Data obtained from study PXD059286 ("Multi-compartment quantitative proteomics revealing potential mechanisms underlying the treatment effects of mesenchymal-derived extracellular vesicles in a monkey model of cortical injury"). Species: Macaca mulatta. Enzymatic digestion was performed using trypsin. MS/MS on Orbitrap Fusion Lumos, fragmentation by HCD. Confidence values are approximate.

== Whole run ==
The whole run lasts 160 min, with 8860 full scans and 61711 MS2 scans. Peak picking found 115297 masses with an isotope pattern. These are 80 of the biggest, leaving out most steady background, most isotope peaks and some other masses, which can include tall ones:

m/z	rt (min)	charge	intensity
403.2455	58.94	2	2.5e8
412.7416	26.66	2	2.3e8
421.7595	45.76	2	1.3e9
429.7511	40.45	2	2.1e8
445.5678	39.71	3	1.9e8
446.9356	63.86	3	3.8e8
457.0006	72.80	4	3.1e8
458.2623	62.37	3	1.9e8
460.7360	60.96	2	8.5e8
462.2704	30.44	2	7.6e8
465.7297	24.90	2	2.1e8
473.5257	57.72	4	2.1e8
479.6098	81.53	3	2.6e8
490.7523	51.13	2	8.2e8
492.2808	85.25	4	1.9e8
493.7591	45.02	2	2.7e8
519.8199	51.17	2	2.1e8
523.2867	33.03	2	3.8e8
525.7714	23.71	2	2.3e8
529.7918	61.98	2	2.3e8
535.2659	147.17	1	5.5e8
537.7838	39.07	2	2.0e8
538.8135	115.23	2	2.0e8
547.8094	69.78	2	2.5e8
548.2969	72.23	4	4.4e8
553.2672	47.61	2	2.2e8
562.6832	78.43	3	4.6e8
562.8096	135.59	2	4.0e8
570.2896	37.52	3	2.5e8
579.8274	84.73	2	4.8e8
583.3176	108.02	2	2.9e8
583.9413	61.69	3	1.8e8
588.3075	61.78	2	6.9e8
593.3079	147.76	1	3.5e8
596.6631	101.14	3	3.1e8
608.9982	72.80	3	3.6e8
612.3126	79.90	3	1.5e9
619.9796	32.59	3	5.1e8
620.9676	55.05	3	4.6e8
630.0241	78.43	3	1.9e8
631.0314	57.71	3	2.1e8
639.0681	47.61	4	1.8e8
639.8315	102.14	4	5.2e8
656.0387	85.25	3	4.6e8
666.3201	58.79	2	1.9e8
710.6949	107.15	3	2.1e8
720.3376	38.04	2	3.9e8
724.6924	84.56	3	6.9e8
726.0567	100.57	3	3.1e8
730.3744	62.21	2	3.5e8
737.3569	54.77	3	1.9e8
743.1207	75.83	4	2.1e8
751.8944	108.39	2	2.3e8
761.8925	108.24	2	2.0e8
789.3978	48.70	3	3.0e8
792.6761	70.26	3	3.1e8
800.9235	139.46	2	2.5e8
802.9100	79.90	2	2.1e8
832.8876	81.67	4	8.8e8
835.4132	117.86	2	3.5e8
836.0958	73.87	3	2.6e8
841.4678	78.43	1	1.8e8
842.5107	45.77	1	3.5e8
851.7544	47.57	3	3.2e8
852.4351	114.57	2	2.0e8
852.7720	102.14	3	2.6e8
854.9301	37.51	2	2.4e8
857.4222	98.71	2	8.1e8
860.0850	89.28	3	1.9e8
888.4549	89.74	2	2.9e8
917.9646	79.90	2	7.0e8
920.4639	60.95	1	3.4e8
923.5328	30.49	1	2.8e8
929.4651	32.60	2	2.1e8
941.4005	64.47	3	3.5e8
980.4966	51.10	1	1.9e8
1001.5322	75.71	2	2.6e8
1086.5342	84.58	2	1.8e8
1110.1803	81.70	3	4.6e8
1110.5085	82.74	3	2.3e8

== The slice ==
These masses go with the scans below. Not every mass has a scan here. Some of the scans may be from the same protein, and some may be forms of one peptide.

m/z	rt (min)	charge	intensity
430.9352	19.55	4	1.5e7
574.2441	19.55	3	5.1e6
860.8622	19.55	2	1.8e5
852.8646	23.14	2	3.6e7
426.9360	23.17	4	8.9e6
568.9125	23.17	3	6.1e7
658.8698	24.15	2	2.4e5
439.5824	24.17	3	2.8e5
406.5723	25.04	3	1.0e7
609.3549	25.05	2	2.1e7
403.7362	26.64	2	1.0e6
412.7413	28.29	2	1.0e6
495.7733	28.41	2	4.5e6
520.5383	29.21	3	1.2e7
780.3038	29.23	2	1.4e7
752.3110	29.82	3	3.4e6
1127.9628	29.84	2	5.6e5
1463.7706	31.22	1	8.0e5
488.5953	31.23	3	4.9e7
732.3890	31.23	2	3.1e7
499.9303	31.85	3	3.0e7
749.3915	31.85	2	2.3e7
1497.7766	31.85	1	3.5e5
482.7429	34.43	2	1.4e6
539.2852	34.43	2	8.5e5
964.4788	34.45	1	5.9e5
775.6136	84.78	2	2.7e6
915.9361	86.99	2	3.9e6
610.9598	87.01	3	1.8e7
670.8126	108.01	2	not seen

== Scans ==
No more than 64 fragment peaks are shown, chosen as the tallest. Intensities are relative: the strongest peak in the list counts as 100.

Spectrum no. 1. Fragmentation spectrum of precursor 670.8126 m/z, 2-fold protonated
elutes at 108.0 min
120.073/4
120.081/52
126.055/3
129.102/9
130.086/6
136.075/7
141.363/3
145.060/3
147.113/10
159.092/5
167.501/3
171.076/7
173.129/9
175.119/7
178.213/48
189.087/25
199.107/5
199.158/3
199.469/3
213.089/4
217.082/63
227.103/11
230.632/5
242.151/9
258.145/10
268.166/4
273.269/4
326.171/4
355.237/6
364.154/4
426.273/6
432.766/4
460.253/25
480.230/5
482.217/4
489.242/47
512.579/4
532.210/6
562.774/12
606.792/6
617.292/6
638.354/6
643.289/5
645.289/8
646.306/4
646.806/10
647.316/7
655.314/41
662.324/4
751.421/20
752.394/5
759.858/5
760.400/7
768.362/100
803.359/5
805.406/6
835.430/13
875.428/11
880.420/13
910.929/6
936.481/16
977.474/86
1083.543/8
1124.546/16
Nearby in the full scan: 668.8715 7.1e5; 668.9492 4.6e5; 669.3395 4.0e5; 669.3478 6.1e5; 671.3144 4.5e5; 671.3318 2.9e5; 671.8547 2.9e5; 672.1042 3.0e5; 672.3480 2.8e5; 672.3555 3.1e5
Match: SEFPESWLW[Dioxidation]K
How sure: unlikely, 20%
Alternative assignments: SEFPESW[Dioxidation]LWK [unlikely, 20%]; another sequence or form [possible, 60%]
These differ only in where the modification sits.
Explained peaks (top candidate):
120.073/4 (n/a)
120.081/52 (imm. F)
126.055/3 (n/a)
129.102/9 (y1-H2O)
130.086/6 (y1-NH3)
136.075/7 (n/a)
141.363/3 (n/a)
145.060/3 (n/a)
147.113/10 (y1)
159.092/5 (imm. W)
167.501/3 (n/a)
171.076/7 (n/a)
173.129/9 (n/a)
175.119/7 (n/a)
178.213/48 (n/a)
189.087/25 (a2)
199.107/5 (int PE-CO)
199.158/3 (n/a)
199.469/3 (n/a)
213.089/4 (n/a)
217.082/63 (b2)
227.103/11 (int PE)
230.632/5 (n/a)
242.151/9 (n/a)
258.145/10 (n/a)
268.166/4 (n/a)
273.269/4 (n/a)
326.171/4 (n/a)
355.237/6 (n/a)
364.154/4 (b3)
426.273/6 (n/a)
432.766/4 (n/a)
460.253/25 (y3-H2O)
480.230/5 (y7-H2O++)
482.217/4 (n/a)
489.242/47 (y7++)
512.579/4 (n/a)
532.210/6 (n/a)
562.774/12 (y8++)
606.792/6 (n/a)
617.292/6 (n/a)
638.354/6 (n/a)
643.289/5 (n/a)
645.289/8 (n/a)
646.306/4 (n/a)
646.806/10 (n/a)
647.316/7 (y4-NH3)
655.314/41 (n/a)
662.324/4 (n/a)
751.421/20 (n/a)
752.394/5 (n/a)
759.858/5 (n/a)
760.400/7 (n/a)
768.362/100 (n/a)
803.359/5 (n/a)
805.406/6 (n/a)
835.430/13 (n/a)
875.428/11 (n/a)
880.420/13 (y6)
910.929/6 (n/a)
936.481/16 (n/a)
977.474/86 (y7)
1083.543/8 (n/a)
1124.546/16 (y8)

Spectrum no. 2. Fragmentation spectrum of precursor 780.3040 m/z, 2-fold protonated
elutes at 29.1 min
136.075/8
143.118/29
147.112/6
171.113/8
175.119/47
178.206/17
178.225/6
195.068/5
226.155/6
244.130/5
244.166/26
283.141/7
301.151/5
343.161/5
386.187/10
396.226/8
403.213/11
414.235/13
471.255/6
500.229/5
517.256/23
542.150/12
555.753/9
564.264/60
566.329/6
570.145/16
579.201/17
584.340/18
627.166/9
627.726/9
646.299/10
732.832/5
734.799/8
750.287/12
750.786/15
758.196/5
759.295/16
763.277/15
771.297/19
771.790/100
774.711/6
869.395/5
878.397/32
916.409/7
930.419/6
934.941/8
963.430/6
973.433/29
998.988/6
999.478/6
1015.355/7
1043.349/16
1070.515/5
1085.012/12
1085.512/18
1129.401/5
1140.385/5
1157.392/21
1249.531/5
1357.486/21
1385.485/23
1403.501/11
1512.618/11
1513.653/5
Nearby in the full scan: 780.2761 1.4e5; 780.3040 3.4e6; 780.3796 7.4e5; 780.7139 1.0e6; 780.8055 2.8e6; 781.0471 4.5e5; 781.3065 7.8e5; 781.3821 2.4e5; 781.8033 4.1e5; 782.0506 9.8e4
Match: C[Pyro-carbamidomethyl]C[Carbamidomethyl]EHGMRENPMR
How sure: likely, 75%
Alternative assignments: another sequence or form [unlikely, 25%]
Explained peaks:
136.075/8 (n/a)
143.118/29 (n/a)
147.112/6 (n/a)
171.113/8 (n/a)
175.119/47 (y1)
178.206/17 (n/a)
178.225/6 (n/a)
195.068/5 (n/a)
226.155/6 (n/a)
244.130/5 (n/a)
244.166/26 (n/a)
283.141/7 (n/a)
301.151/5 (n/a)
343.161/5 (n/a)
386.187/10 (y3-NH3)
396.226/8 (n/a)
403.213/11 (y3)
414.235/13 (n/a)
471.255/6 (n/a)
500.229/5 (y4-NH3)
517.256/23 (y4)
542.150/12 (a4)
555.753/9 (y9-NH3++)
564.264/60 (y9++)
566.329/6 (n/a)
570.145/16 (b4)
579.201/17 (b9++)
584.340/18 (n/a)
627.166/9 (b5)
627.726/9 (b10++)
646.299/10 (y5)
732.832/5 (n/a)
734.799/8 (n/a)
750.287/12 (n/a)
750.786/15 (n/a)
758.196/5 (n/a)
759.295/16 (n/a)
763.277/15 (n/a)
771.297/19 (prec-H2O++)
771.790/100 (prec-NH3++)
774.711/6 (n/a)
869.395/5 (n/a)
878.397/32 (n/a)
916.409/7 (y7-NH3)
930.419/6 (n/a)
934.941/8 (n/a)
963.430/6 (n/a)
973.433/29 (y8-NH3)
998.988/6 (n/a)
999.478/6 (n/a)
1015.355/7 (a8)
1043.349/16 (b8)
1070.515/5 (n/a)
1085.012/12 (n/a)
1085.512/18 (n/a)
1129.401/5 (a9)
1140.385/5 (n/a)
1157.392/21 (b9)
1249.531/5 (n/a)
1357.486/21 (a11)
1385.485/23 (b11)
1403.501/11 (n/a)
1512.618/11 (n/a)
1513.653/5 (n/a)

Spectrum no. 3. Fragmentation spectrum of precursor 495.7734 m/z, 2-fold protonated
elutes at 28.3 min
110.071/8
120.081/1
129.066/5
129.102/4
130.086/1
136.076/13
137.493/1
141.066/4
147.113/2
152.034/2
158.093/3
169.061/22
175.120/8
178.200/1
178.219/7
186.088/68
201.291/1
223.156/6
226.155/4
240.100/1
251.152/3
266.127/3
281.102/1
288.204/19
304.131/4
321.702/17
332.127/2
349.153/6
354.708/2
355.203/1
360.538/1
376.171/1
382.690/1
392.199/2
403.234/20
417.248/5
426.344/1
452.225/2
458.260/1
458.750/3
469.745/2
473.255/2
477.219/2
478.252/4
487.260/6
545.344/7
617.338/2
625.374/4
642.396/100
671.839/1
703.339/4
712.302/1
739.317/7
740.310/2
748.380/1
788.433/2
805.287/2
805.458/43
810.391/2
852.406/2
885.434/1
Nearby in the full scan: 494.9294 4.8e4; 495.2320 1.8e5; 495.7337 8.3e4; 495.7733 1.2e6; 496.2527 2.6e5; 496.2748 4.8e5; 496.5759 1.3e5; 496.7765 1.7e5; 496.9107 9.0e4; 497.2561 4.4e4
Match: GQYPKELR
How sure: confident, 99%
Explained peaks:
110.071/8 (n/a)
120.081/1 (n/a)
129.066/5 (n/a)
129.102/4 (n/a)
130.086/1 (n/a)
136.076/13 (imm. Y)
137.493/1 (n/a)
141.066/4 (n/a)
147.113/2 (n/a)
152.034/2 (n/a)
158.093/3 (a2)
169.061/22 (b2-NH3)
175.120/8 (y1)
178.200/1 (n/a)
178.219/7 (n/a)
186.088/68 (b2)
201.291/1 (n/a)
223.156/6 (n/a)
226.155/4 (int PK)
240.100/1 (n/a)
251.152/3 (n/a)
266.127/3 (n/a)
281.102/1 (n/a)
288.204/19 (y2)
304.131/4 (n/a)
321.702/17 (y5++)
332.127/2 (b3-NH3)
349.153/6 (b3)
354.708/2 (n/a)
355.203/1 (n/a)
360.538/1 (n/a)
376.171/1 (n/a)
382.690/1 (n/a)
392.199/2 (n/a)
403.234/20 (y6++)
417.248/5 (y3)
426.344/1 (n/a)
452.225/2 (n/a)
458.260/1 (y7-H2O++)
458.750/3 (y7-NH3++)
469.745/2 (n/a)
473.255/2 (n/a)
477.219/2 (n/a)
478.252/4 (n/a)
487.260/6 (prec-NH3++)
545.344/7 (y4)
617.338/2 (n/a)
625.374/4 (y5-NH3)
642.396/100 (y5)
671.839/1 (n/a)
703.339/4 (b6)
712.302/1 (n/a)
739.317/7 (n/a)
740.310/2 (n/a)
748.380/1 (n/a)
788.433/2 (y6-NH3)
805.287/2 (n/a)
805.458/43 (y6)
810.391/2 (n/a)
852.406/2 (n/a)
885.434/1 (n/a)

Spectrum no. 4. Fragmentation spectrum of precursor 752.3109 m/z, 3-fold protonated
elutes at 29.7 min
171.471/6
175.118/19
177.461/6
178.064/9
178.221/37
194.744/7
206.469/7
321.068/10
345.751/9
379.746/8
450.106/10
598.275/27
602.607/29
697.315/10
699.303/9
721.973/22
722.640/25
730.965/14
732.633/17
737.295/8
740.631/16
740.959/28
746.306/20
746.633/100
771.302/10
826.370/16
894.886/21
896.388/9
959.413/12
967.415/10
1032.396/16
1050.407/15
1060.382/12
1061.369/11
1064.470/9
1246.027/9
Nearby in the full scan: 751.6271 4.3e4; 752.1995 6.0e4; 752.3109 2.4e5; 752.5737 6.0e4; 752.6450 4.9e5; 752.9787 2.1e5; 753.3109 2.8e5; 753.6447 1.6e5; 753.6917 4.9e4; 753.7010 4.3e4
Match: C[Carbamidomethyl]C[Carbamidomethyl]EHGMRENPMRFSC[Carbamidomethyl]QR
How sure: probable, 90%
Explained peaks:
171.471/6 (n/a)
175.118/19 (y1)
177.461/6 (n/a)
178.064/9 (n/a)
178.221/37 (n/a)
194.744/7 (n/a)
206.469/7 (n/a)
321.068/10 (b2)
345.751/9 (n/a)
379.746/8 (n/a)
450.106/10 (b3)
598.275/27 (y9++)
602.607/29 (y14+++)
697.315/10 (y5)
699.303/9 (n/a)
721.973/22 (n/a)
722.640/25 (n/a)
730.965/14 (n/a)
732.633/17 (n/a)
737.295/8 (n/a)
740.631/16 (n/a)
740.959/28 (n/a)
746.306/20 (prec-H2O+++)
746.633/100 (prec-NH3+++)
771.302/10 (b12-NH3++)
826.370/16 (y13-NH3++)
894.886/21 (y14-NH3++)
896.388/9 (n/a)
959.413/12 (y15-NH3++)
967.415/10 (y7-NH3)
1032.396/16 (b16-NH3++)
1050.407/15 (n/a)
1060.382/12 (b8)
1061.369/11 (n/a)
1064.470/9 (y8-NH3)
1246.027/9 (n/a)

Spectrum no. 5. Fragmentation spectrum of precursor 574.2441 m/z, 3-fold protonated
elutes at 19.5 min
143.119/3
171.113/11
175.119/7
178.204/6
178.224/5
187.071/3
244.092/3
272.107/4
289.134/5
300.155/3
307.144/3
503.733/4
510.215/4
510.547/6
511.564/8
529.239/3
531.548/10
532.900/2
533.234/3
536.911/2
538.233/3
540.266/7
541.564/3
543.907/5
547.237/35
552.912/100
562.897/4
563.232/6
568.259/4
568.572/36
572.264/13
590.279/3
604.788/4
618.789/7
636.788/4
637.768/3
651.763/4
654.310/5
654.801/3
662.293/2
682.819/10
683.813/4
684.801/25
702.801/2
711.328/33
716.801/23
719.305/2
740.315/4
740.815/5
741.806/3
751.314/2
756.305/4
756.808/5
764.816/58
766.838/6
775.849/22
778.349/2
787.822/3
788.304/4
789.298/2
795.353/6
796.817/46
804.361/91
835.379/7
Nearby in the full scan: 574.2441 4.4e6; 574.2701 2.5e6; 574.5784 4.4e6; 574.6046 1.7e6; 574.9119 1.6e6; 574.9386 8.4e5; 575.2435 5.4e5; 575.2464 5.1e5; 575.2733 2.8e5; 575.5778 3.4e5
Match: KC[Carbamidomethyl]C[Carbamidomethyl]EHGMRENPM[Oxidation]R
How sure: confident, 98%
Explained peaks:
143.119/3 (n/a)
171.113/11 (n/a)
175.119/7 (y1)
178.204/6 (n/a)
178.224/5 (n/a)
187.071/3 (n/a)
244.092/3 (n/a)
272.107/4 (b2-NH3)
289.134/5 (b2)
300.155/3 (n/a)
307.144/3 (n/a)
503.733/4 (y8++)
510.215/4 (n/a)
510.547/6 (n/a)
511.564/8 (n/a)
529.239/3 (n/a)
531.548/10 (y12+++)
532.900/2 (n/a)
533.234/3 (n/a)
536.911/2 (n/a)
538.233/3 (n/a)
540.266/7 (y9-CH4SO++)
541.564/3 (n/a)
543.907/5 (n/a)
547.237/35 (n/a)
552.912/100 (prec-CH4SO+++)
562.897/4 (n/a)
563.232/6 (n/a)
568.259/4 (n/a)
568.572/36 (prec-NH3+++)
572.264/13 (y9++)
590.279/3 (n/a)
604.788/4 (y10-CH4SO++)
618.789/7 (n/a)
636.788/4 (y10++)
637.768/3 (n/a)
651.763/4 (b10++)
654.310/5 (n/a)
654.801/3 (n/a)
662.293/2 (y5)
682.819/10 (n/a)
683.813/4 (n/a)
684.801/25 (y11-CH4SO++)
702.801/2 (n/a)
711.328/33 (n/a)
716.801/23 (y11++)
719.305/2 (n/a)
740.315/4 (n/a)
740.815/5 (n/a)
741.806/3 (n/a)
751.314/2 (n/a)
756.305/4 (n/a)
756.808/5 (n/a)
764.816/58 (y12-CH4SO++)
766.838/6 (n/a)
775.849/22 (n/a)
778.349/2 (n/a)
787.822/3 (n/a)
788.304/4 (y12-NH3++)
789.298/2 (n/a)
795.353/6 (n/a)
796.817/46 (y12++)
804.361/91 (n/a)
835.379/7 (n/a)

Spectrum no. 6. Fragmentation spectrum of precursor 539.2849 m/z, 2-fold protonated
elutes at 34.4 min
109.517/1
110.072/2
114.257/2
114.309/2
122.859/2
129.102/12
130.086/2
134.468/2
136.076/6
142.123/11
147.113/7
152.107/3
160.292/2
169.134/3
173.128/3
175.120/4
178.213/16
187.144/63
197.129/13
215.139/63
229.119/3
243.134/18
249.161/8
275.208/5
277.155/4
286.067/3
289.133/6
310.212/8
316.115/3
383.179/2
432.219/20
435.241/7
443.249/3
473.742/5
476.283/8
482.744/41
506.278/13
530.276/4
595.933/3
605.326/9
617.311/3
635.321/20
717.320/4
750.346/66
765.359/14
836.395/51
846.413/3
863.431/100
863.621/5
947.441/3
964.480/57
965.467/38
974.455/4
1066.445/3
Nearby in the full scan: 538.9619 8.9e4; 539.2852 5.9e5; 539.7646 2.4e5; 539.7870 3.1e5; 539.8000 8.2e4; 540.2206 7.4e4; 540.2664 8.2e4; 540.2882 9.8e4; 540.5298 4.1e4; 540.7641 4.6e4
Match: ITLDEAC[Carbamidomethyl]KK
How sure: confident, 99%
Explained peaks:
109.517/1 (n/a)
110.072/2 (n/a)
114.257/2 (n/a)
114.309/2 (n/a)
122.859/2 (n/a)
129.102/12 (y1-H2O)
130.086/2 (y1-NH3)
134.468/2 (n/a)
136.076/6 (n/a)
142.123/11 (n/a)
147.113/7 (y1)
152.107/3 (n/a)
160.292/2 (n/a)
169.134/3 (n/a)
173.128/3 (n/a)
175.120/4 (n/a)
178.213/16 (n/a)
187.144/63 (a2)
197.129/13 (b2-H2O)
215.139/63 (b2)
229.119/3 (int LD)
243.134/18 (n/a)
249.161/8 (n/a)
275.208/5 (y2)
277.155/4 (n/a)
286.067/3 (n/a)
289.133/6 (int C[Carbamidomethyl]K)
310.212/8 (b3-H2O)
316.115/3 (int DEA)
383.179/2 (n/a)
432.219/20 (y7++)
435.241/7 (y3)
443.249/3 (b4)
473.742/5 (y8-H2O++)
476.283/8 (n/a)
482.744/41 (y8++)
506.278/13 (y4)
530.276/4 (prec-H2O++)
595.933/3 (n/a)
605.326/9 (n/a)
617.311/3 (y5-H2O)
635.321/20 (y5)
717.320/4 (n/a)
750.346/66 (y6)
765.359/14 (n/a)
836.395/51 (n/a)
846.413/3 (y7-NH3)
863.431/100 (y7)
863.621/5 (n/a)
947.441/3 (n/a)
964.480/57 (y8)
965.467/38 (n/a)
974.455/4 (n/a)
1066.445/3 (n/a)

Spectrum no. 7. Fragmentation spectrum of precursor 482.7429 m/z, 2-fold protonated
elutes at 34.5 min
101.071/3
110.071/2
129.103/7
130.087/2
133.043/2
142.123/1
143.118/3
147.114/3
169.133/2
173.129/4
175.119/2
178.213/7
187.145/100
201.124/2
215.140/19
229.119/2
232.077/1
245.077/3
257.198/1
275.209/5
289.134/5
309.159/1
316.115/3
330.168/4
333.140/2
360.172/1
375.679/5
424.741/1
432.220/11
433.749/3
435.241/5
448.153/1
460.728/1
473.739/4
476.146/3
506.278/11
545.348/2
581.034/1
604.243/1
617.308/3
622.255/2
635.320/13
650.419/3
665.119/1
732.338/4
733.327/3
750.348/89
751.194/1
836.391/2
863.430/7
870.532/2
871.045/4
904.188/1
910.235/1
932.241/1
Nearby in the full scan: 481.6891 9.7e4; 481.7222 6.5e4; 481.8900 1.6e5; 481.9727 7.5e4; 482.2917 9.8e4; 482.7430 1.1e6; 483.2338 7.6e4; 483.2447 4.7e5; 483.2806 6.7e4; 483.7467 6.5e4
Compared with scan 6, this peptide measures about 113.08 Da lighter. The two peak together, so the shorter may have broken off the longer in the ion source. Shared peaks include that scan's y1, y2, y3, y4, y5, y6, y7 and y7++. Moved by the same mass: that scan's b4 to 330.168 (b3 here).
Match: TLDEAC[Carbamidomethyl]KK
How sure: confident, 99%
Explained peaks:
101.071/3 (n/a)
110.071/2 (n/a)
129.103/7 (y1-H2O)
130.087/2 (y1-NH3)
133.043/2 (imm. C(cam))
142.123/1 (n/a)
143.118/3 (n/a)
147.114/3 (y1)
169.133/2 (n/a)
173.129/4 (n/a)
175.119/2 (n/a)
178.213/7 (n/a)
187.145/100 (a2)
201.124/2 (int LD-CO)
215.140/19 (b2)
229.119/2 (int LD)
232.077/1 (int AC[Carbamidomethyl])
245.077/3 (int DE)
257.198/1 (y2-H2O)
275.209/5 (y2)
289.134/5 (int C[Carbamidomethyl]K)
309.159/1 (y5-H2O++)
316.115/3 (int DEA)
330.168/4 (b3)
333.140/2 (n/a)
360.172/1 (int AC[Carbamidomethyl]K)
375.679/5 (y6++)
424.741/1 (n/a)
432.220/11 (y7++)
433.749/3 (n/a)
435.241/5 (y3)
448.153/1 (n/a)
460.728/1 (n/a)
473.739/4 (prec-H2O++)
476.146/3 (int DEAC[Carbamidomethyl])
506.278/11 (y4)
545.348/2 (n/a)
581.034/1 (n/a)
604.243/1 (n/a)
617.308/3 (y5-H2O)
622.255/2 (n/a)
635.320/13 (y5)
650.419/3 (n/a)
665.119/1 (n/a)
732.338/4 (y6-H2O)
733.327/3 (y6-NH3)
750.348/89 (y6)
751.194/1 (n/a)
836.391/2 (n/a)
863.430/7 (y7)
870.532/2 (n/a)
871.045/4 (n/a)
904.188/1 (n/a)
910.235/1 (n/a)
932.241/1 (n/a)

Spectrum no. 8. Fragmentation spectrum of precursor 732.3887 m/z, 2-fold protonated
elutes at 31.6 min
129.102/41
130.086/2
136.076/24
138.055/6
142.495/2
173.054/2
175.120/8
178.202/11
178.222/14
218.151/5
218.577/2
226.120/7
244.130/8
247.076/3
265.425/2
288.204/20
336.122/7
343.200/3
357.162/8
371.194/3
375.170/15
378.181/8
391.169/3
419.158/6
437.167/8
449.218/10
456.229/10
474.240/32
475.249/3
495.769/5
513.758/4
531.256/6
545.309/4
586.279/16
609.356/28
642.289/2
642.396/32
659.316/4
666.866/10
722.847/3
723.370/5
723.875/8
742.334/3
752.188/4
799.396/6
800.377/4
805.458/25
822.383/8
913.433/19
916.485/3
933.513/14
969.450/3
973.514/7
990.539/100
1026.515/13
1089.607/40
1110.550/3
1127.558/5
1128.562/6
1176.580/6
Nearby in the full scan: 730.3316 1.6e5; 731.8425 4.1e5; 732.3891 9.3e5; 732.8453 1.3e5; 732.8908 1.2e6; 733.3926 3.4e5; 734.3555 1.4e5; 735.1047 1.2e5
Against scan 3, the neutral mass is about 473.23 Da heavier. Recurring here: that scan's y1, y2, y5 and y6. Shifted by that mass: that scan's b2 to 659.316 (b6 here), b3 to 822.383 (b7 here), b6 to 1176.580 (b10 here).
Match: MDKVGQYPKELR
How sure: confident, 99%
Explained peaks:
129.102/41 (n/a)
130.086/2 (n/a)
136.076/24 (imm. Y)
138.055/6 (n/a)
142.495/2 (n/a)
173.054/2 (n/a)
175.120/8 (y1)
178.202/11 (n/a)
178.222/14 (n/a)
218.151/5 (n/a)
218.577/2 (n/a)
226.120/7 (n/a)
244.130/8 (int DK)
247.076/3 (b2)
265.425/2 (n/a)
288.204/20 (y2)
336.122/7 (n/a)
343.200/3 (int DKV)
357.162/8 (b3-H2O)
371.194/3 (n/a)
375.170/15 (b3)
378.181/8 (n/a)
391.169/3 (n/a)
419.158/6 (n/a)
437.167/8 (n/a)
449.218/10 (n/a)
456.229/10 (b4-H2O)
474.240/32 (b4)
475.249/3 (n/a)
495.769/5 (y8++)
513.758/4 (n/a)
531.256/6 (b5)
545.309/4 (y9++)
586.279/16 (n/a)
609.356/28 (y10++)
642.289/2 (b6-NH3)
642.396/32 (y5)
659.316/4 (b6)
666.866/10 (y11++)
722.847/3 (n/a)
723.370/5 (n/a)
723.875/8 (prec-NH3++)
742.334/3 (n/a)
752.188/4 (n/a)
799.396/6 (n/a)
800.377/4 (n/a)
805.458/25 (y6)
822.383/8 (b7)
913.433/19 (n/a)
916.485/3 (y7-NH3)
933.513/14 (y7)
969.450/3 (n/a)
973.514/7 (y8-NH3)
990.539/100 (y8)
1026.515/13 (n/a)
1089.607/40 (y9)
1110.550/3 (n/a)
1127.558/5 (n/a)
1128.562/6 (n/a)
1176.580/6 (b10)
Another precursor seems to contribute: GDYTLNNVHAC[Carbamidomethyl]AK, charge 2, m/z 731.84; its peaks: 218.151 y2, 336.122 b3, 378.181 y3, 437.167 b4, 449.218 y4, 586.279 y5, 913.433 y8, 1026.515 y9, 1127.558 y10

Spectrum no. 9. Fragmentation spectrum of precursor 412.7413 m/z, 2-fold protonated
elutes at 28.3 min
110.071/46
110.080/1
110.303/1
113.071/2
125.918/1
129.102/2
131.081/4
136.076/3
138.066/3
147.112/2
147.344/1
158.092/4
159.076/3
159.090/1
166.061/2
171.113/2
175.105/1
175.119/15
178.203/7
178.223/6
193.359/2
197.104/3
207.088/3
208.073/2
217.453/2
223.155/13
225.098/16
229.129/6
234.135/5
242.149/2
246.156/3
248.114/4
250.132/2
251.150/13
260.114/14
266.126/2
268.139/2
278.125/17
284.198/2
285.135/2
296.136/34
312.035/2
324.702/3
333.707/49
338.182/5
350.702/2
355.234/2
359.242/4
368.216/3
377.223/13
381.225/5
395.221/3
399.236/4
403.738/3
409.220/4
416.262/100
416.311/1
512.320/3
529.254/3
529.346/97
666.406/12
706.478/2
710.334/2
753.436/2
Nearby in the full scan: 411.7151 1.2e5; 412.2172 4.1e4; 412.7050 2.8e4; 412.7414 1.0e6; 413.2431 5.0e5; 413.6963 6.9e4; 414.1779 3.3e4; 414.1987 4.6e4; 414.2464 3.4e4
Match: ASHLGLAR
How sure: confident, 99%
Explained peaks:
110.071/46 (imm. H)
110.080/1 (n/a)
110.303/1 (n/a)
113.071/2 (n/a)
125.918/1 (n/a)
129.102/2 (n/a)
131.081/4 (a2)
136.076/3 (n/a)
138.066/3 (n/a)
147.112/2 (n/a)
147.344/1 (n/a)
158.092/4 (y1-NH3)
159.076/3 (b2)
159.090/1 (n/a)
166.061/2 (n/a)
171.113/2 (int LG)
175.105/1 (n/a)
175.119/15 (y1)
178.203/7 (n/a)
178.223/6 (n/a)
193.359/2 (n/a)
197.104/3 (int SH-CO)
207.088/3 (int SH-H2O)
208.073/2 (n/a)
217.453/2 (n/a)
223.155/13 (int HL-CO)
225.098/16 (int SH)
229.129/6 (y2-NH3)
234.135/5 (n/a)
242.149/2 (int GLA)
246.156/3 (y2)
248.114/4 (n/a)
250.132/2 (n/a)
251.150/13 (int HL)
260.114/14 (n/a)
266.126/2 (n/a)
268.139/2 (a3)
278.125/17 (b3-H2O)
284.198/2 (int LGL)
285.135/2 (n/a)
296.136/34 (b3)
312.035/2 (n/a)
324.702/3 (n/a)
333.707/49 (y6++)
338.182/5 (int SHL)
350.702/2 (n/a)
355.234/2 (int LGLA)
359.242/4 (y3)
368.216/3 (y7-H2O++)
377.223/13 (y7++)
381.225/5 (a4)
395.221/3 (n/a)
399.236/4 (y4-NH3)
403.738/3 (prec-H2O++)
409.220/4 (b4)
416.262/100 (y4)
416.311/1 (n/a)
512.320/3 (y5-NH3)
529.254/3 (n/a)
529.346/97 (y5)
666.406/12 (y6)
706.478/2 (n/a)
710.334/2 (n/a)
753.436/2 (y7)

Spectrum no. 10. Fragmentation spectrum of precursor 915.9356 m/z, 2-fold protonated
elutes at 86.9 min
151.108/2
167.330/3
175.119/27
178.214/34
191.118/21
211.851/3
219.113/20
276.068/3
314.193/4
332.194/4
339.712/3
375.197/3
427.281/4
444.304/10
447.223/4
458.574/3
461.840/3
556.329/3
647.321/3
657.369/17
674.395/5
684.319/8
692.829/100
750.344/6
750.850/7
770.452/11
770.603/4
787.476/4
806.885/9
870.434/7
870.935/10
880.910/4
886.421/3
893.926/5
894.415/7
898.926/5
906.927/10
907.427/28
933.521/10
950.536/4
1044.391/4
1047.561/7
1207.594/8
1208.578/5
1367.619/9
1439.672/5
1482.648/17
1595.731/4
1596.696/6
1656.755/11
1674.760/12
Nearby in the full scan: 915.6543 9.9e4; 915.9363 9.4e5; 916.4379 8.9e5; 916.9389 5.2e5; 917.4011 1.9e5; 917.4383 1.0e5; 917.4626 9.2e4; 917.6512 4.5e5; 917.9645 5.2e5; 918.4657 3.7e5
Match: AFLDC[Carbamidomethyl]C[Carbamidomethyl]NYITELRR
How sure: confident, 99%
Explained peaks:
151.108/2 (n/a)
167.330/3 (n/a)
175.119/27 (y1)
178.214/34 (n/a)
191.118/21 (a2)
211.851/3 (n/a)
219.113/20 (b2)
276.068/3 (int DC[Carbamidomethyl])
314.193/4 (y2-NH3)
332.194/4 (b3)
339.712/3 (n/a)
375.197/3 (n/a)
427.281/4 (y3-NH3)
444.304/10 (y3)
447.223/4 (b4)
458.574/3 (n/a)
461.840/3 (n/a)
556.329/3 (n/a)
647.321/3 (n/a)
657.369/17 (y5-NH3)
674.395/5 (y5)
684.319/8 (y10-NH3++)
692.829/100 (y10++)
750.344/6 (y11++)
750.850/7 (y11++ 13C)
770.452/11 (y6-NH3)
770.603/4 (n/a)
787.476/4 (y6)
806.885/9 (y12++)
870.434/7 (n/a)
870.935/10 (n/a)
880.910/4 (n/a)
886.421/3 (n/a)
893.926/5 (n/a)
894.415/7 (n/a)
898.926/5 (n/a)
906.927/10 (prec-H2O++)
907.427/28 (prec-NH3++)
933.521/10 (y7-NH3)
950.536/4 (y7)
1044.391/4 (b8)
1047.561/7 (y8-NH3)
1207.594/8 (y9-NH3)
1208.578/5 (n/a)
1367.619/9 (y10-NH3)
1439.672/5 (n/a)
1482.648/17 (b12-H2O)
1595.731/4 (y12-NH3)
1596.696/6 (n/a)
1656.755/11 (b13)
1674.760/12 (n/a)

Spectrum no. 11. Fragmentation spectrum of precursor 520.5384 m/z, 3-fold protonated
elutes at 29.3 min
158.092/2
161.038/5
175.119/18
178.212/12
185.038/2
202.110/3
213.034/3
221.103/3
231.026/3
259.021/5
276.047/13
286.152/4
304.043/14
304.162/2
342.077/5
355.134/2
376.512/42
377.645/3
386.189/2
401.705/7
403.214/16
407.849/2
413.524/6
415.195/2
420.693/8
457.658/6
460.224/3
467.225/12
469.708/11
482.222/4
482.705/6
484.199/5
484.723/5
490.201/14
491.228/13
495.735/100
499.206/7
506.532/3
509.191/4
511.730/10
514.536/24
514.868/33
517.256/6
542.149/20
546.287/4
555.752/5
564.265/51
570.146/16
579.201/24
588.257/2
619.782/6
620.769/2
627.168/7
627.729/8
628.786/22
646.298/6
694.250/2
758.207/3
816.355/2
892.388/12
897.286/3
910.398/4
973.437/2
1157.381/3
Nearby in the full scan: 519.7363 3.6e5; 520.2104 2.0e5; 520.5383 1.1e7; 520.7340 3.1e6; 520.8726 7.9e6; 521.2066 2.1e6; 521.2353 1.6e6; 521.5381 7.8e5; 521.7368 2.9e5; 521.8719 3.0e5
Match: unknown

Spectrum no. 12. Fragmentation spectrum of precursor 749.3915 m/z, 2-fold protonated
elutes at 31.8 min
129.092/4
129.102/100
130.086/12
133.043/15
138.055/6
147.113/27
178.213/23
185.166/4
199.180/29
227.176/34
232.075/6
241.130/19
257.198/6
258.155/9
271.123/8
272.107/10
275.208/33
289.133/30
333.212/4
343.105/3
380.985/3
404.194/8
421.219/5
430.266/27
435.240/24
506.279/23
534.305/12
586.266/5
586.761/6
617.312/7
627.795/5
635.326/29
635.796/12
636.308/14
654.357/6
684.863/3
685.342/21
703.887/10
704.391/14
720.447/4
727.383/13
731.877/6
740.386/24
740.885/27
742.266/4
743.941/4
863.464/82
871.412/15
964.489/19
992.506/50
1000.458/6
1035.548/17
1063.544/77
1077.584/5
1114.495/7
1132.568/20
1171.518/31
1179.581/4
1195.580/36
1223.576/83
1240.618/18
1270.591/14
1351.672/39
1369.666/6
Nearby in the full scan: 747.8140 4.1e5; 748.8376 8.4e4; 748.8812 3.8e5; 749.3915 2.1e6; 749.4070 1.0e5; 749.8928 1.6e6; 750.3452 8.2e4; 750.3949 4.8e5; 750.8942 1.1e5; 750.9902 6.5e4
Compared with scan 6, the neutral mass is about 420.21 Da heavier. Shared peaks include that scan's y1, y2, y3, y4, y5 and y8. Moved by the same mass: scan 6's b4 to 863.464 (b7 here).
Match: TRYITLDEAC[Carbamidomethyl]KK
How sure: confident, 99%
Explained peaks:
129.092/4 (n/a)
129.102/100 (y1-H2O)
130.086/12 (y1-NH3)
133.043/15 (imm. C(cam))
138.055/6 (n/a)
147.113/27 (y1)
178.213/23 (n/a)
185.166/4 (n/a)
199.180/29 (n/a)
227.176/34 (n/a)
232.075/6 (int AC[Carbamidomethyl])
241.130/19 (b2-NH3)
257.198/6 (y2-H2O)
258.155/9 (b2)
271.123/8 (n/a)
272.107/10 (n/a)
275.208/33 (y2)
289.133/30 (int C[Carbamidomethyl]K)
333.212/4 (n/a)
343.105/3 (n/a)
380.985/3 (n/a)
404.194/8 (b3-NH3)
421.219/5 (b3)
430.266/27 (n/a)
435.240/24 (y3)
506.279/23 (y4)
534.305/12 (b4)
586.266/5 (n/a)
586.761/6 (n/a)
617.312/7 (y5-H2O)
627.795/5 (n/a)
635.326/29 (y5)
635.796/12 (n/a)
636.308/14 (n/a)
654.357/6 (n/a)
684.863/3 (n/a)
685.342/21 (n/a)
703.887/10 (n/a)
704.391/14 (n/a)
720.447/4 (n/a)
727.383/13 (n/a)
731.877/6 (n/a)
740.386/24 (prec-H2O++)
740.885/27 (prec-NH3++)
742.266/4 (n/a)
743.941/4 (n/a)
863.464/82 (b7)
871.412/15 (n/a)
964.489/19 (y8)
992.506/50 (b8)
1000.458/6 (n/a)
1035.548/17 (a9)
1063.544/77 (b9)
1077.584/5 (n/a)
1114.495/7 (n/a)
1132.568/20 (n/a)
1171.518/31 (n/a)
1179.581/4 (n/a)
1195.580/36 (a10)
1223.576/83 (b10)
1240.618/18 (y10)
1270.591/14 (n/a)
1351.672/39 (b11)
1369.666/6 (n/a)

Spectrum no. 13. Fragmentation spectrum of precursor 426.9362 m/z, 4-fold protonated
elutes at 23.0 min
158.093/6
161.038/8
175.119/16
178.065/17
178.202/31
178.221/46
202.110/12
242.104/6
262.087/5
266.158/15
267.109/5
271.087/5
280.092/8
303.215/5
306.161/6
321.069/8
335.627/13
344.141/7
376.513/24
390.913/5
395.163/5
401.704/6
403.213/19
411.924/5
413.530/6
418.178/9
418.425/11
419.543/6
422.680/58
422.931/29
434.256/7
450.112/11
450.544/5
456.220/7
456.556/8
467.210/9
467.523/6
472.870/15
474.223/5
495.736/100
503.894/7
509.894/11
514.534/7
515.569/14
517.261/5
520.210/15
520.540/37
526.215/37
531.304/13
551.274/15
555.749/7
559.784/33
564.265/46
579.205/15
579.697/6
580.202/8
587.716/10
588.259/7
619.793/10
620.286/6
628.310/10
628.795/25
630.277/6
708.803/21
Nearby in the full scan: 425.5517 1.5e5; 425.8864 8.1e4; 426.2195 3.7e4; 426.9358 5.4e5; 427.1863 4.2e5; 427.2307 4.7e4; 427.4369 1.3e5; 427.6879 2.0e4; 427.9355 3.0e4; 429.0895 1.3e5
Against scan 5, this peptide measures about 15.99 Da lighter. Recurring here: scan 5's y1. Shifted by that mass, divided by the ion's charge: that scan's y8++ to 495.736, y9++ to 564.265, y10++ to 628.795, y11++ to 708.803, y12+++ to 526.215.
Match: KC[Carbamidomethyl]C[Carbamidomethyl]EHGMRENPMR
How sure: confident, 99%
Explained peaks:
158.093/6 (y1-NH3)
161.038/8 (n/a)
175.119/16 (y1)
178.065/17 (n/a)
178.202/31 (n/a)
178.221/46 (n/a)
202.110/12 (y3++)
242.104/6 (n/a)
262.087/5 (n/a)
266.158/15 (n/a)
267.109/5 (int EH)
271.087/5 (n/a)
280.092/8 (n/a)
303.215/5 (n/a)
306.161/6 (y2)
321.069/8 (int C[Carbamidomethyl]C[Carbamidomethyl])
335.627/13 (n/a)
344.141/7 (n/a)
376.513/24 (y9+++)
390.913/5 (n/a)
395.163/5 (n/a)
401.704/6 (y6++)
403.213/19 (y3)
411.924/5 (n/a)
413.530/6 (n/a)
418.178/9 (n/a)
418.425/11 (n/a)
419.543/6 (n/a)
422.680/58 (prec-NH3++++)
422.931/29 (prec-NH3++++ 13C)
434.256/7 (n/a)
450.112/11 (int C[Carbamidomethyl]C[Carbamidomethyl]E)
450.544/5 (n/a)
456.220/7 (n/a)
456.556/8 (n/a)
467.210/9 (n/a)
467.523/6 (n/a)
472.870/15 (y11+++)
474.223/5 (n/a)
495.736/100 (y8++)
503.894/7 (n/a)
509.894/11 (n/a)
514.534/7 (n/a)
515.569/14 (n/a)
517.261/5 (y4)
520.210/15 (n/a)
520.540/37 (n/a)
526.215/37 (y12+++)
531.304/13 (n/a)
551.274/15 (n/a)
555.749/7 (y9-NH3++)
559.784/33 (n/a)
564.265/46 (y9++)
579.205/15 (n/a)
579.697/6 (n/a)
580.202/8 (n/a)
587.716/10 (n/a)
588.259/7 (n/a)
619.793/10 (n/a)
620.286/6 (n/a)
628.310/10 (n/a)
628.795/25 (y10++)
630.277/6 (n/a)
708.803/21 (y11++)

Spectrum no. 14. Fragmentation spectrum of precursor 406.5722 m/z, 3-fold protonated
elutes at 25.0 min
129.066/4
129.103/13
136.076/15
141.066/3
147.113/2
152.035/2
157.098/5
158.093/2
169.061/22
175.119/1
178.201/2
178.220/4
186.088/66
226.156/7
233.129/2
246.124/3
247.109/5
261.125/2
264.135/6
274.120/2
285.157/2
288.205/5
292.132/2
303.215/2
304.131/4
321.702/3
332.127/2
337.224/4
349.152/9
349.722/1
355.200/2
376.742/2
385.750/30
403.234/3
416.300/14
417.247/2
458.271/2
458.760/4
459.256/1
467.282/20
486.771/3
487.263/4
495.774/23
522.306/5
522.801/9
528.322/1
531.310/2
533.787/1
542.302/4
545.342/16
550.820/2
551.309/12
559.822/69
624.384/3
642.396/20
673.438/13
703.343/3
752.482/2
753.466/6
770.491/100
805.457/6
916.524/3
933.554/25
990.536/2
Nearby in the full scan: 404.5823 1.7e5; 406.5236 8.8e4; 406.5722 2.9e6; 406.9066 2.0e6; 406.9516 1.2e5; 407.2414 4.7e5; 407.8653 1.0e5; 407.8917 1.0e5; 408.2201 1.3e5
Match: VGQYPKELRK
How sure: confident, 99%
Explained peaks:
129.066/4 (n/a)
129.103/13 (a2)
136.076/15 (imm. Y)
141.066/3 (n/a)
147.113/2 (y1)
152.035/2 (n/a)
157.098/5 (b2)
158.093/2 (int GQ-CO)
169.061/22 (n/a)
175.119/1 (n/a)
178.201/2 (n/a)
178.220/4 (n/a)
186.088/66 (int GQ)
226.156/7 (int PK)
233.129/2 (int YP-CO)
246.124/3 (n/a)
247.109/5 (n/a)
261.125/2 (int YP)
264.135/6 (int QY-CO)
274.120/2 (n/a)
285.157/2 (b3)
288.205/5 (n/a)
292.132/2 (int QY)
303.215/2 (y2)
304.131/4 (n/a)
321.702/3 (n/a)
332.127/2 (n/a)
337.224/4 (y5++)
349.152/9 (int GQY)
349.722/1 (n/a)
355.200/2 (int PKE)
376.742/2 (y6-H2O++)
385.750/30 (y6++)
403.234/3 (n/a)
416.300/14 (y3)
417.247/2 (n/a)
458.271/2 (n/a)
458.760/4 (n/a)
459.256/1 (n/a)
467.282/20 (y7++)
486.771/3 (n/a)
487.263/4 (n/a)
495.774/23 (n/a)
522.306/5 (y8-H2O++)
522.801/9 (y8-NH3++)
528.322/1 (n/a)
531.310/2 (y8++)
533.787/1 (n/a)
542.302/4 (n/a)
545.342/16 (y4)
550.820/2 (y9-H2O++)
551.309/12 (y9-NH3++)
559.822/69 (y9++)
624.384/3 (int PKELR)
642.396/20 (n/a)
673.438/13 (y5)
703.343/3 (n/a)
752.482/2 (y6-H2O)
753.466/6 (y6-NH3)
770.491/100 (y6)
805.457/6 (n/a)
916.524/3 (y7-NH3)
933.554/25 (y7)
990.536/2 (n/a)

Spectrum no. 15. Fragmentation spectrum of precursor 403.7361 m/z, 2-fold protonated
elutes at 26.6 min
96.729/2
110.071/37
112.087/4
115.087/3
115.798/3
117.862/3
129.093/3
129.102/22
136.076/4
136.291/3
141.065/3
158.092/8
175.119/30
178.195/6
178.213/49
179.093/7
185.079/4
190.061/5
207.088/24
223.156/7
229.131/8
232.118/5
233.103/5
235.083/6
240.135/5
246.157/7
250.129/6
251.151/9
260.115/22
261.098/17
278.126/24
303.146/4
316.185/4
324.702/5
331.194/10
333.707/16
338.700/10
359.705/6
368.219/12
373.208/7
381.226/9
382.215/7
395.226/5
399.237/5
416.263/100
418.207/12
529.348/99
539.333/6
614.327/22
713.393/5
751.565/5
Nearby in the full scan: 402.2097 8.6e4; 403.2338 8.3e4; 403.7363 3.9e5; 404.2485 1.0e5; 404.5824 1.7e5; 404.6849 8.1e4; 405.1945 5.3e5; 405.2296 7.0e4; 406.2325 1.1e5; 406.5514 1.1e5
Against scan 9, the neutral mass is about 18.01 Da lighter. Recurring here: scan 9's y1, y2, y4, y5 and y6++. Shifted by that mass, divided by the ion's charge: scan 9's b2 to 141.065, b3 to 278.126, y7++ to 368.219.
Match: AS[Dehydrated]HLGLAR
How sure: probable, 90%
Explained peaks:
96.729/2 (n/a)
110.071/37 (imm. H)
112.087/4 (imm. R-NH3)
115.087/3 (n/a)
115.798/3 (n/a)
117.862/3 (n/a)
129.093/3 (n/a)
129.102/22 (n/a)
136.076/4 (n/a)
136.291/3 (n/a)
141.065/3 (b2)
158.092/8 (y1-NH3)
175.119/30 (y1)
178.195/6 (n/a)
178.213/49 (n/a)
179.093/7 (int S[Dehydrated]H-CO)
185.079/4 (n/a)
190.061/5 (n/a)
207.088/24 (int S[Dehydrated]H)
223.156/7 (int HL-CO)
229.131/8 (y2-NH3)
232.118/5 (n/a)
233.103/5 (n/a)
235.083/6 (n/a)
240.135/5 (n/a)
246.157/7 (y2)
250.129/6 (a3)
251.151/9 (int HL)
260.115/22 (b3-H2O)
261.098/17 (n/a)
278.126/24 (b3)
303.146/4 (n/a)
316.185/4 (n/a)
324.702/5 (n/a)
331.194/10 (n/a)
333.707/16 (y6++)
338.700/10 (n/a)
359.705/6 (y7-NH3++)
368.219/12 (y7++)
373.208/7 (n/a)
381.226/9 (n/a)
382.215/7 (n/a)
395.226/5 (prec-NH3++)
399.237/5 (y4-NH3)
416.263/100 (y4)
418.207/12 (n/a)
529.348/99 (y5)
539.333/6 (n/a)
614.327/22 (n/a)
713.393/5 (n/a)
751.565/5 (n/a)

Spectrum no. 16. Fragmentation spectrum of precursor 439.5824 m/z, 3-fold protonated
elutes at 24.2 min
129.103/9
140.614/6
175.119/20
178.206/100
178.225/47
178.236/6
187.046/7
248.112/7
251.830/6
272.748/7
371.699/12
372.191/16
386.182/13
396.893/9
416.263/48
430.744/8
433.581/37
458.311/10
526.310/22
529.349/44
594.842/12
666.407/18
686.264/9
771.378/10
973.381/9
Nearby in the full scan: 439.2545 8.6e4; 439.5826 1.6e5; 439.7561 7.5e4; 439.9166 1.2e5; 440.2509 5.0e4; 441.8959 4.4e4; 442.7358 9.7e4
Relative to scan 9, this peptide measures about 492.26 Da heavier. The peaks in common include that scan's y1, y4, y5 and y6.
Match: QHARASHLGLAR
How sure: confident, 99%
Explained peaks:
129.103/9 (n/a)
140.614/6 (n/a)
175.119/20 (y1)
178.206/100 (n/a)
178.225/47 (n/a)
178.236/6 (n/a)
187.046/7 (n/a)
248.112/7 (b2-H2O)
251.830/6 (n/a)
272.748/7 (n/a)
371.699/12 (n/a)
372.191/16 (n/a)
386.182/13 (n/a)
396.893/9 (n/a)
416.263/48 (y4)
430.744/8 (n/a)
433.581/37 (prec-H2O+++)
458.311/10 (n/a)
526.310/22 (y10++)
529.349/44 (y5)
594.842/12 (y11++)
666.407/18 (y6)
686.264/9 (n/a)
771.378/10 (n/a)
973.381/9 (n/a)

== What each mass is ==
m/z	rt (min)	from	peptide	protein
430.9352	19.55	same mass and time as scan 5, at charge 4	KC[Carbamidomethyl]C[Carbamidomethyl]EHGMRENPM[Oxidation]R	Complement C3 (H9EXI6)
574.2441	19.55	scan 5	KC[Carbamidomethyl]C[Carbamidomethyl]EHGMRENPM[Oxidation]R	Complement C3 (H9EXI6)
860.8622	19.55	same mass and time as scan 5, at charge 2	KC[Carbamidomethyl]C[Carbamidomethyl]EHGMRENPM[Oxidation]R	Complement C3 (H9EXI6)
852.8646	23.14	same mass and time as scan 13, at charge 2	KC[Carbamidomethyl]C[Carbamidomethyl]EHGMRENPMR	Complement C3 (H9EXI6)
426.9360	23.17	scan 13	KC[Carbamidomethyl]C[Carbamidomethyl]EHGMRENPMR	Complement C3 (H9EXI6)
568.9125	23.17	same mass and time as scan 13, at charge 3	KC[Carbamidomethyl]C[Carbamidomethyl]EHGMRENPMR	Complement C3 (H9EXI6)
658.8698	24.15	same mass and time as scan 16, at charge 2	QHARASHLGLAR	Complement C3 (H9EXI6)
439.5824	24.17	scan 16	QHARASHLGLAR	Complement C3 (H9EXI6)
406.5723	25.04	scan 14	VGQYPKELRK	Complement C3 (H9EXI6)
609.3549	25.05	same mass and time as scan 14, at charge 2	VGQYPKELRK	Complement C3 (H9EXI6)
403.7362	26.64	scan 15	AS[Dehydrated]HLGLAR	Complement C3 (H9EXI6)
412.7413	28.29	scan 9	ASHLGLAR	Complement C3 (H9EXI6)
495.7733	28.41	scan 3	GQYPKELR	Complement C3 (H9EXI6)
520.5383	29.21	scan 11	unknown	-
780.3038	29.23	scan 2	C[Pyro-carbamidomethyl]C[Carbamidomethyl]EHGMRENPMR (uncertain)	Complement C3 (H9EXI6), if the peptide is right
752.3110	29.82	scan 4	C[Carbamidomethyl]C[Carbamidomethyl]EHGMRENPMRFSC[Carbamidomethyl]QR	Complement C3 (H9EXI6)
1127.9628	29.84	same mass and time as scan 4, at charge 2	C[Carbamidomethyl]C[Carbamidomethyl]EHGMRENPMRFSC[Carbamidomethyl]QR	Complement C3 (H9EXI6)
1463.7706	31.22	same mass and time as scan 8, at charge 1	MDKVGQYPKELR	Complement C3 (H9EXI6)
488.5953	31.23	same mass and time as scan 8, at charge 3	MDKVGQYPKELR	Complement C3 (H9EXI6)
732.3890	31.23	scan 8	MDKVGQYPKELR	Complement C3 (H9EXI6)
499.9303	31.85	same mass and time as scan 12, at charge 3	TRYITLDEAC[Carbamidomethyl]KK	Complement C3 (H9EXI6)
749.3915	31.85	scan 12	TRYITLDEAC[Carbamidomethyl]KK	Complement C3 (H9EXI6)
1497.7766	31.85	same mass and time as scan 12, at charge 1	TRYITLDEAC[Carbamidomethyl]KK	Complement C3 (H9EXI6)
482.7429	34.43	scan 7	TLDEAC[Carbamidomethyl]KK	Complement C3 (H9EXI6)
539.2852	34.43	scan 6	ITLDEAC[Carbamidomethyl]KK	Complement C3 (H9EXI6)
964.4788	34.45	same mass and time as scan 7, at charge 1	TLDEAC[Carbamidomethyl]KK	Complement C3 (H9EXI6)
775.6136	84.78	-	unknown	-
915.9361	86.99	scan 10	AFLDC[Carbamidomethyl]C[Carbamidomethyl]NYITELRR	Complement C3 (H9EXI6)
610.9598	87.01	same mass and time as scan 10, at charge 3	AFLDC[Carbamidomethyl]C[Carbamidomethyl]NYITELRR	Complement C3 (H9EXI6)
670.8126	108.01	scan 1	SEFPESWLW[Dioxidation]K (only a guess)	Complement C3 (H9EXI6), if the peptide is right

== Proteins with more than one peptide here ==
- Scans 3, 4, 5, 6, 7, 8, 9, 10, 12, 13, 14, 15 and 16: 11 peptides of Complement C3 (C3, H9EXI6). These scans cover residues 680-709 and 711-748 of its 1663 residues. Scans 1 and 2 may belong here too.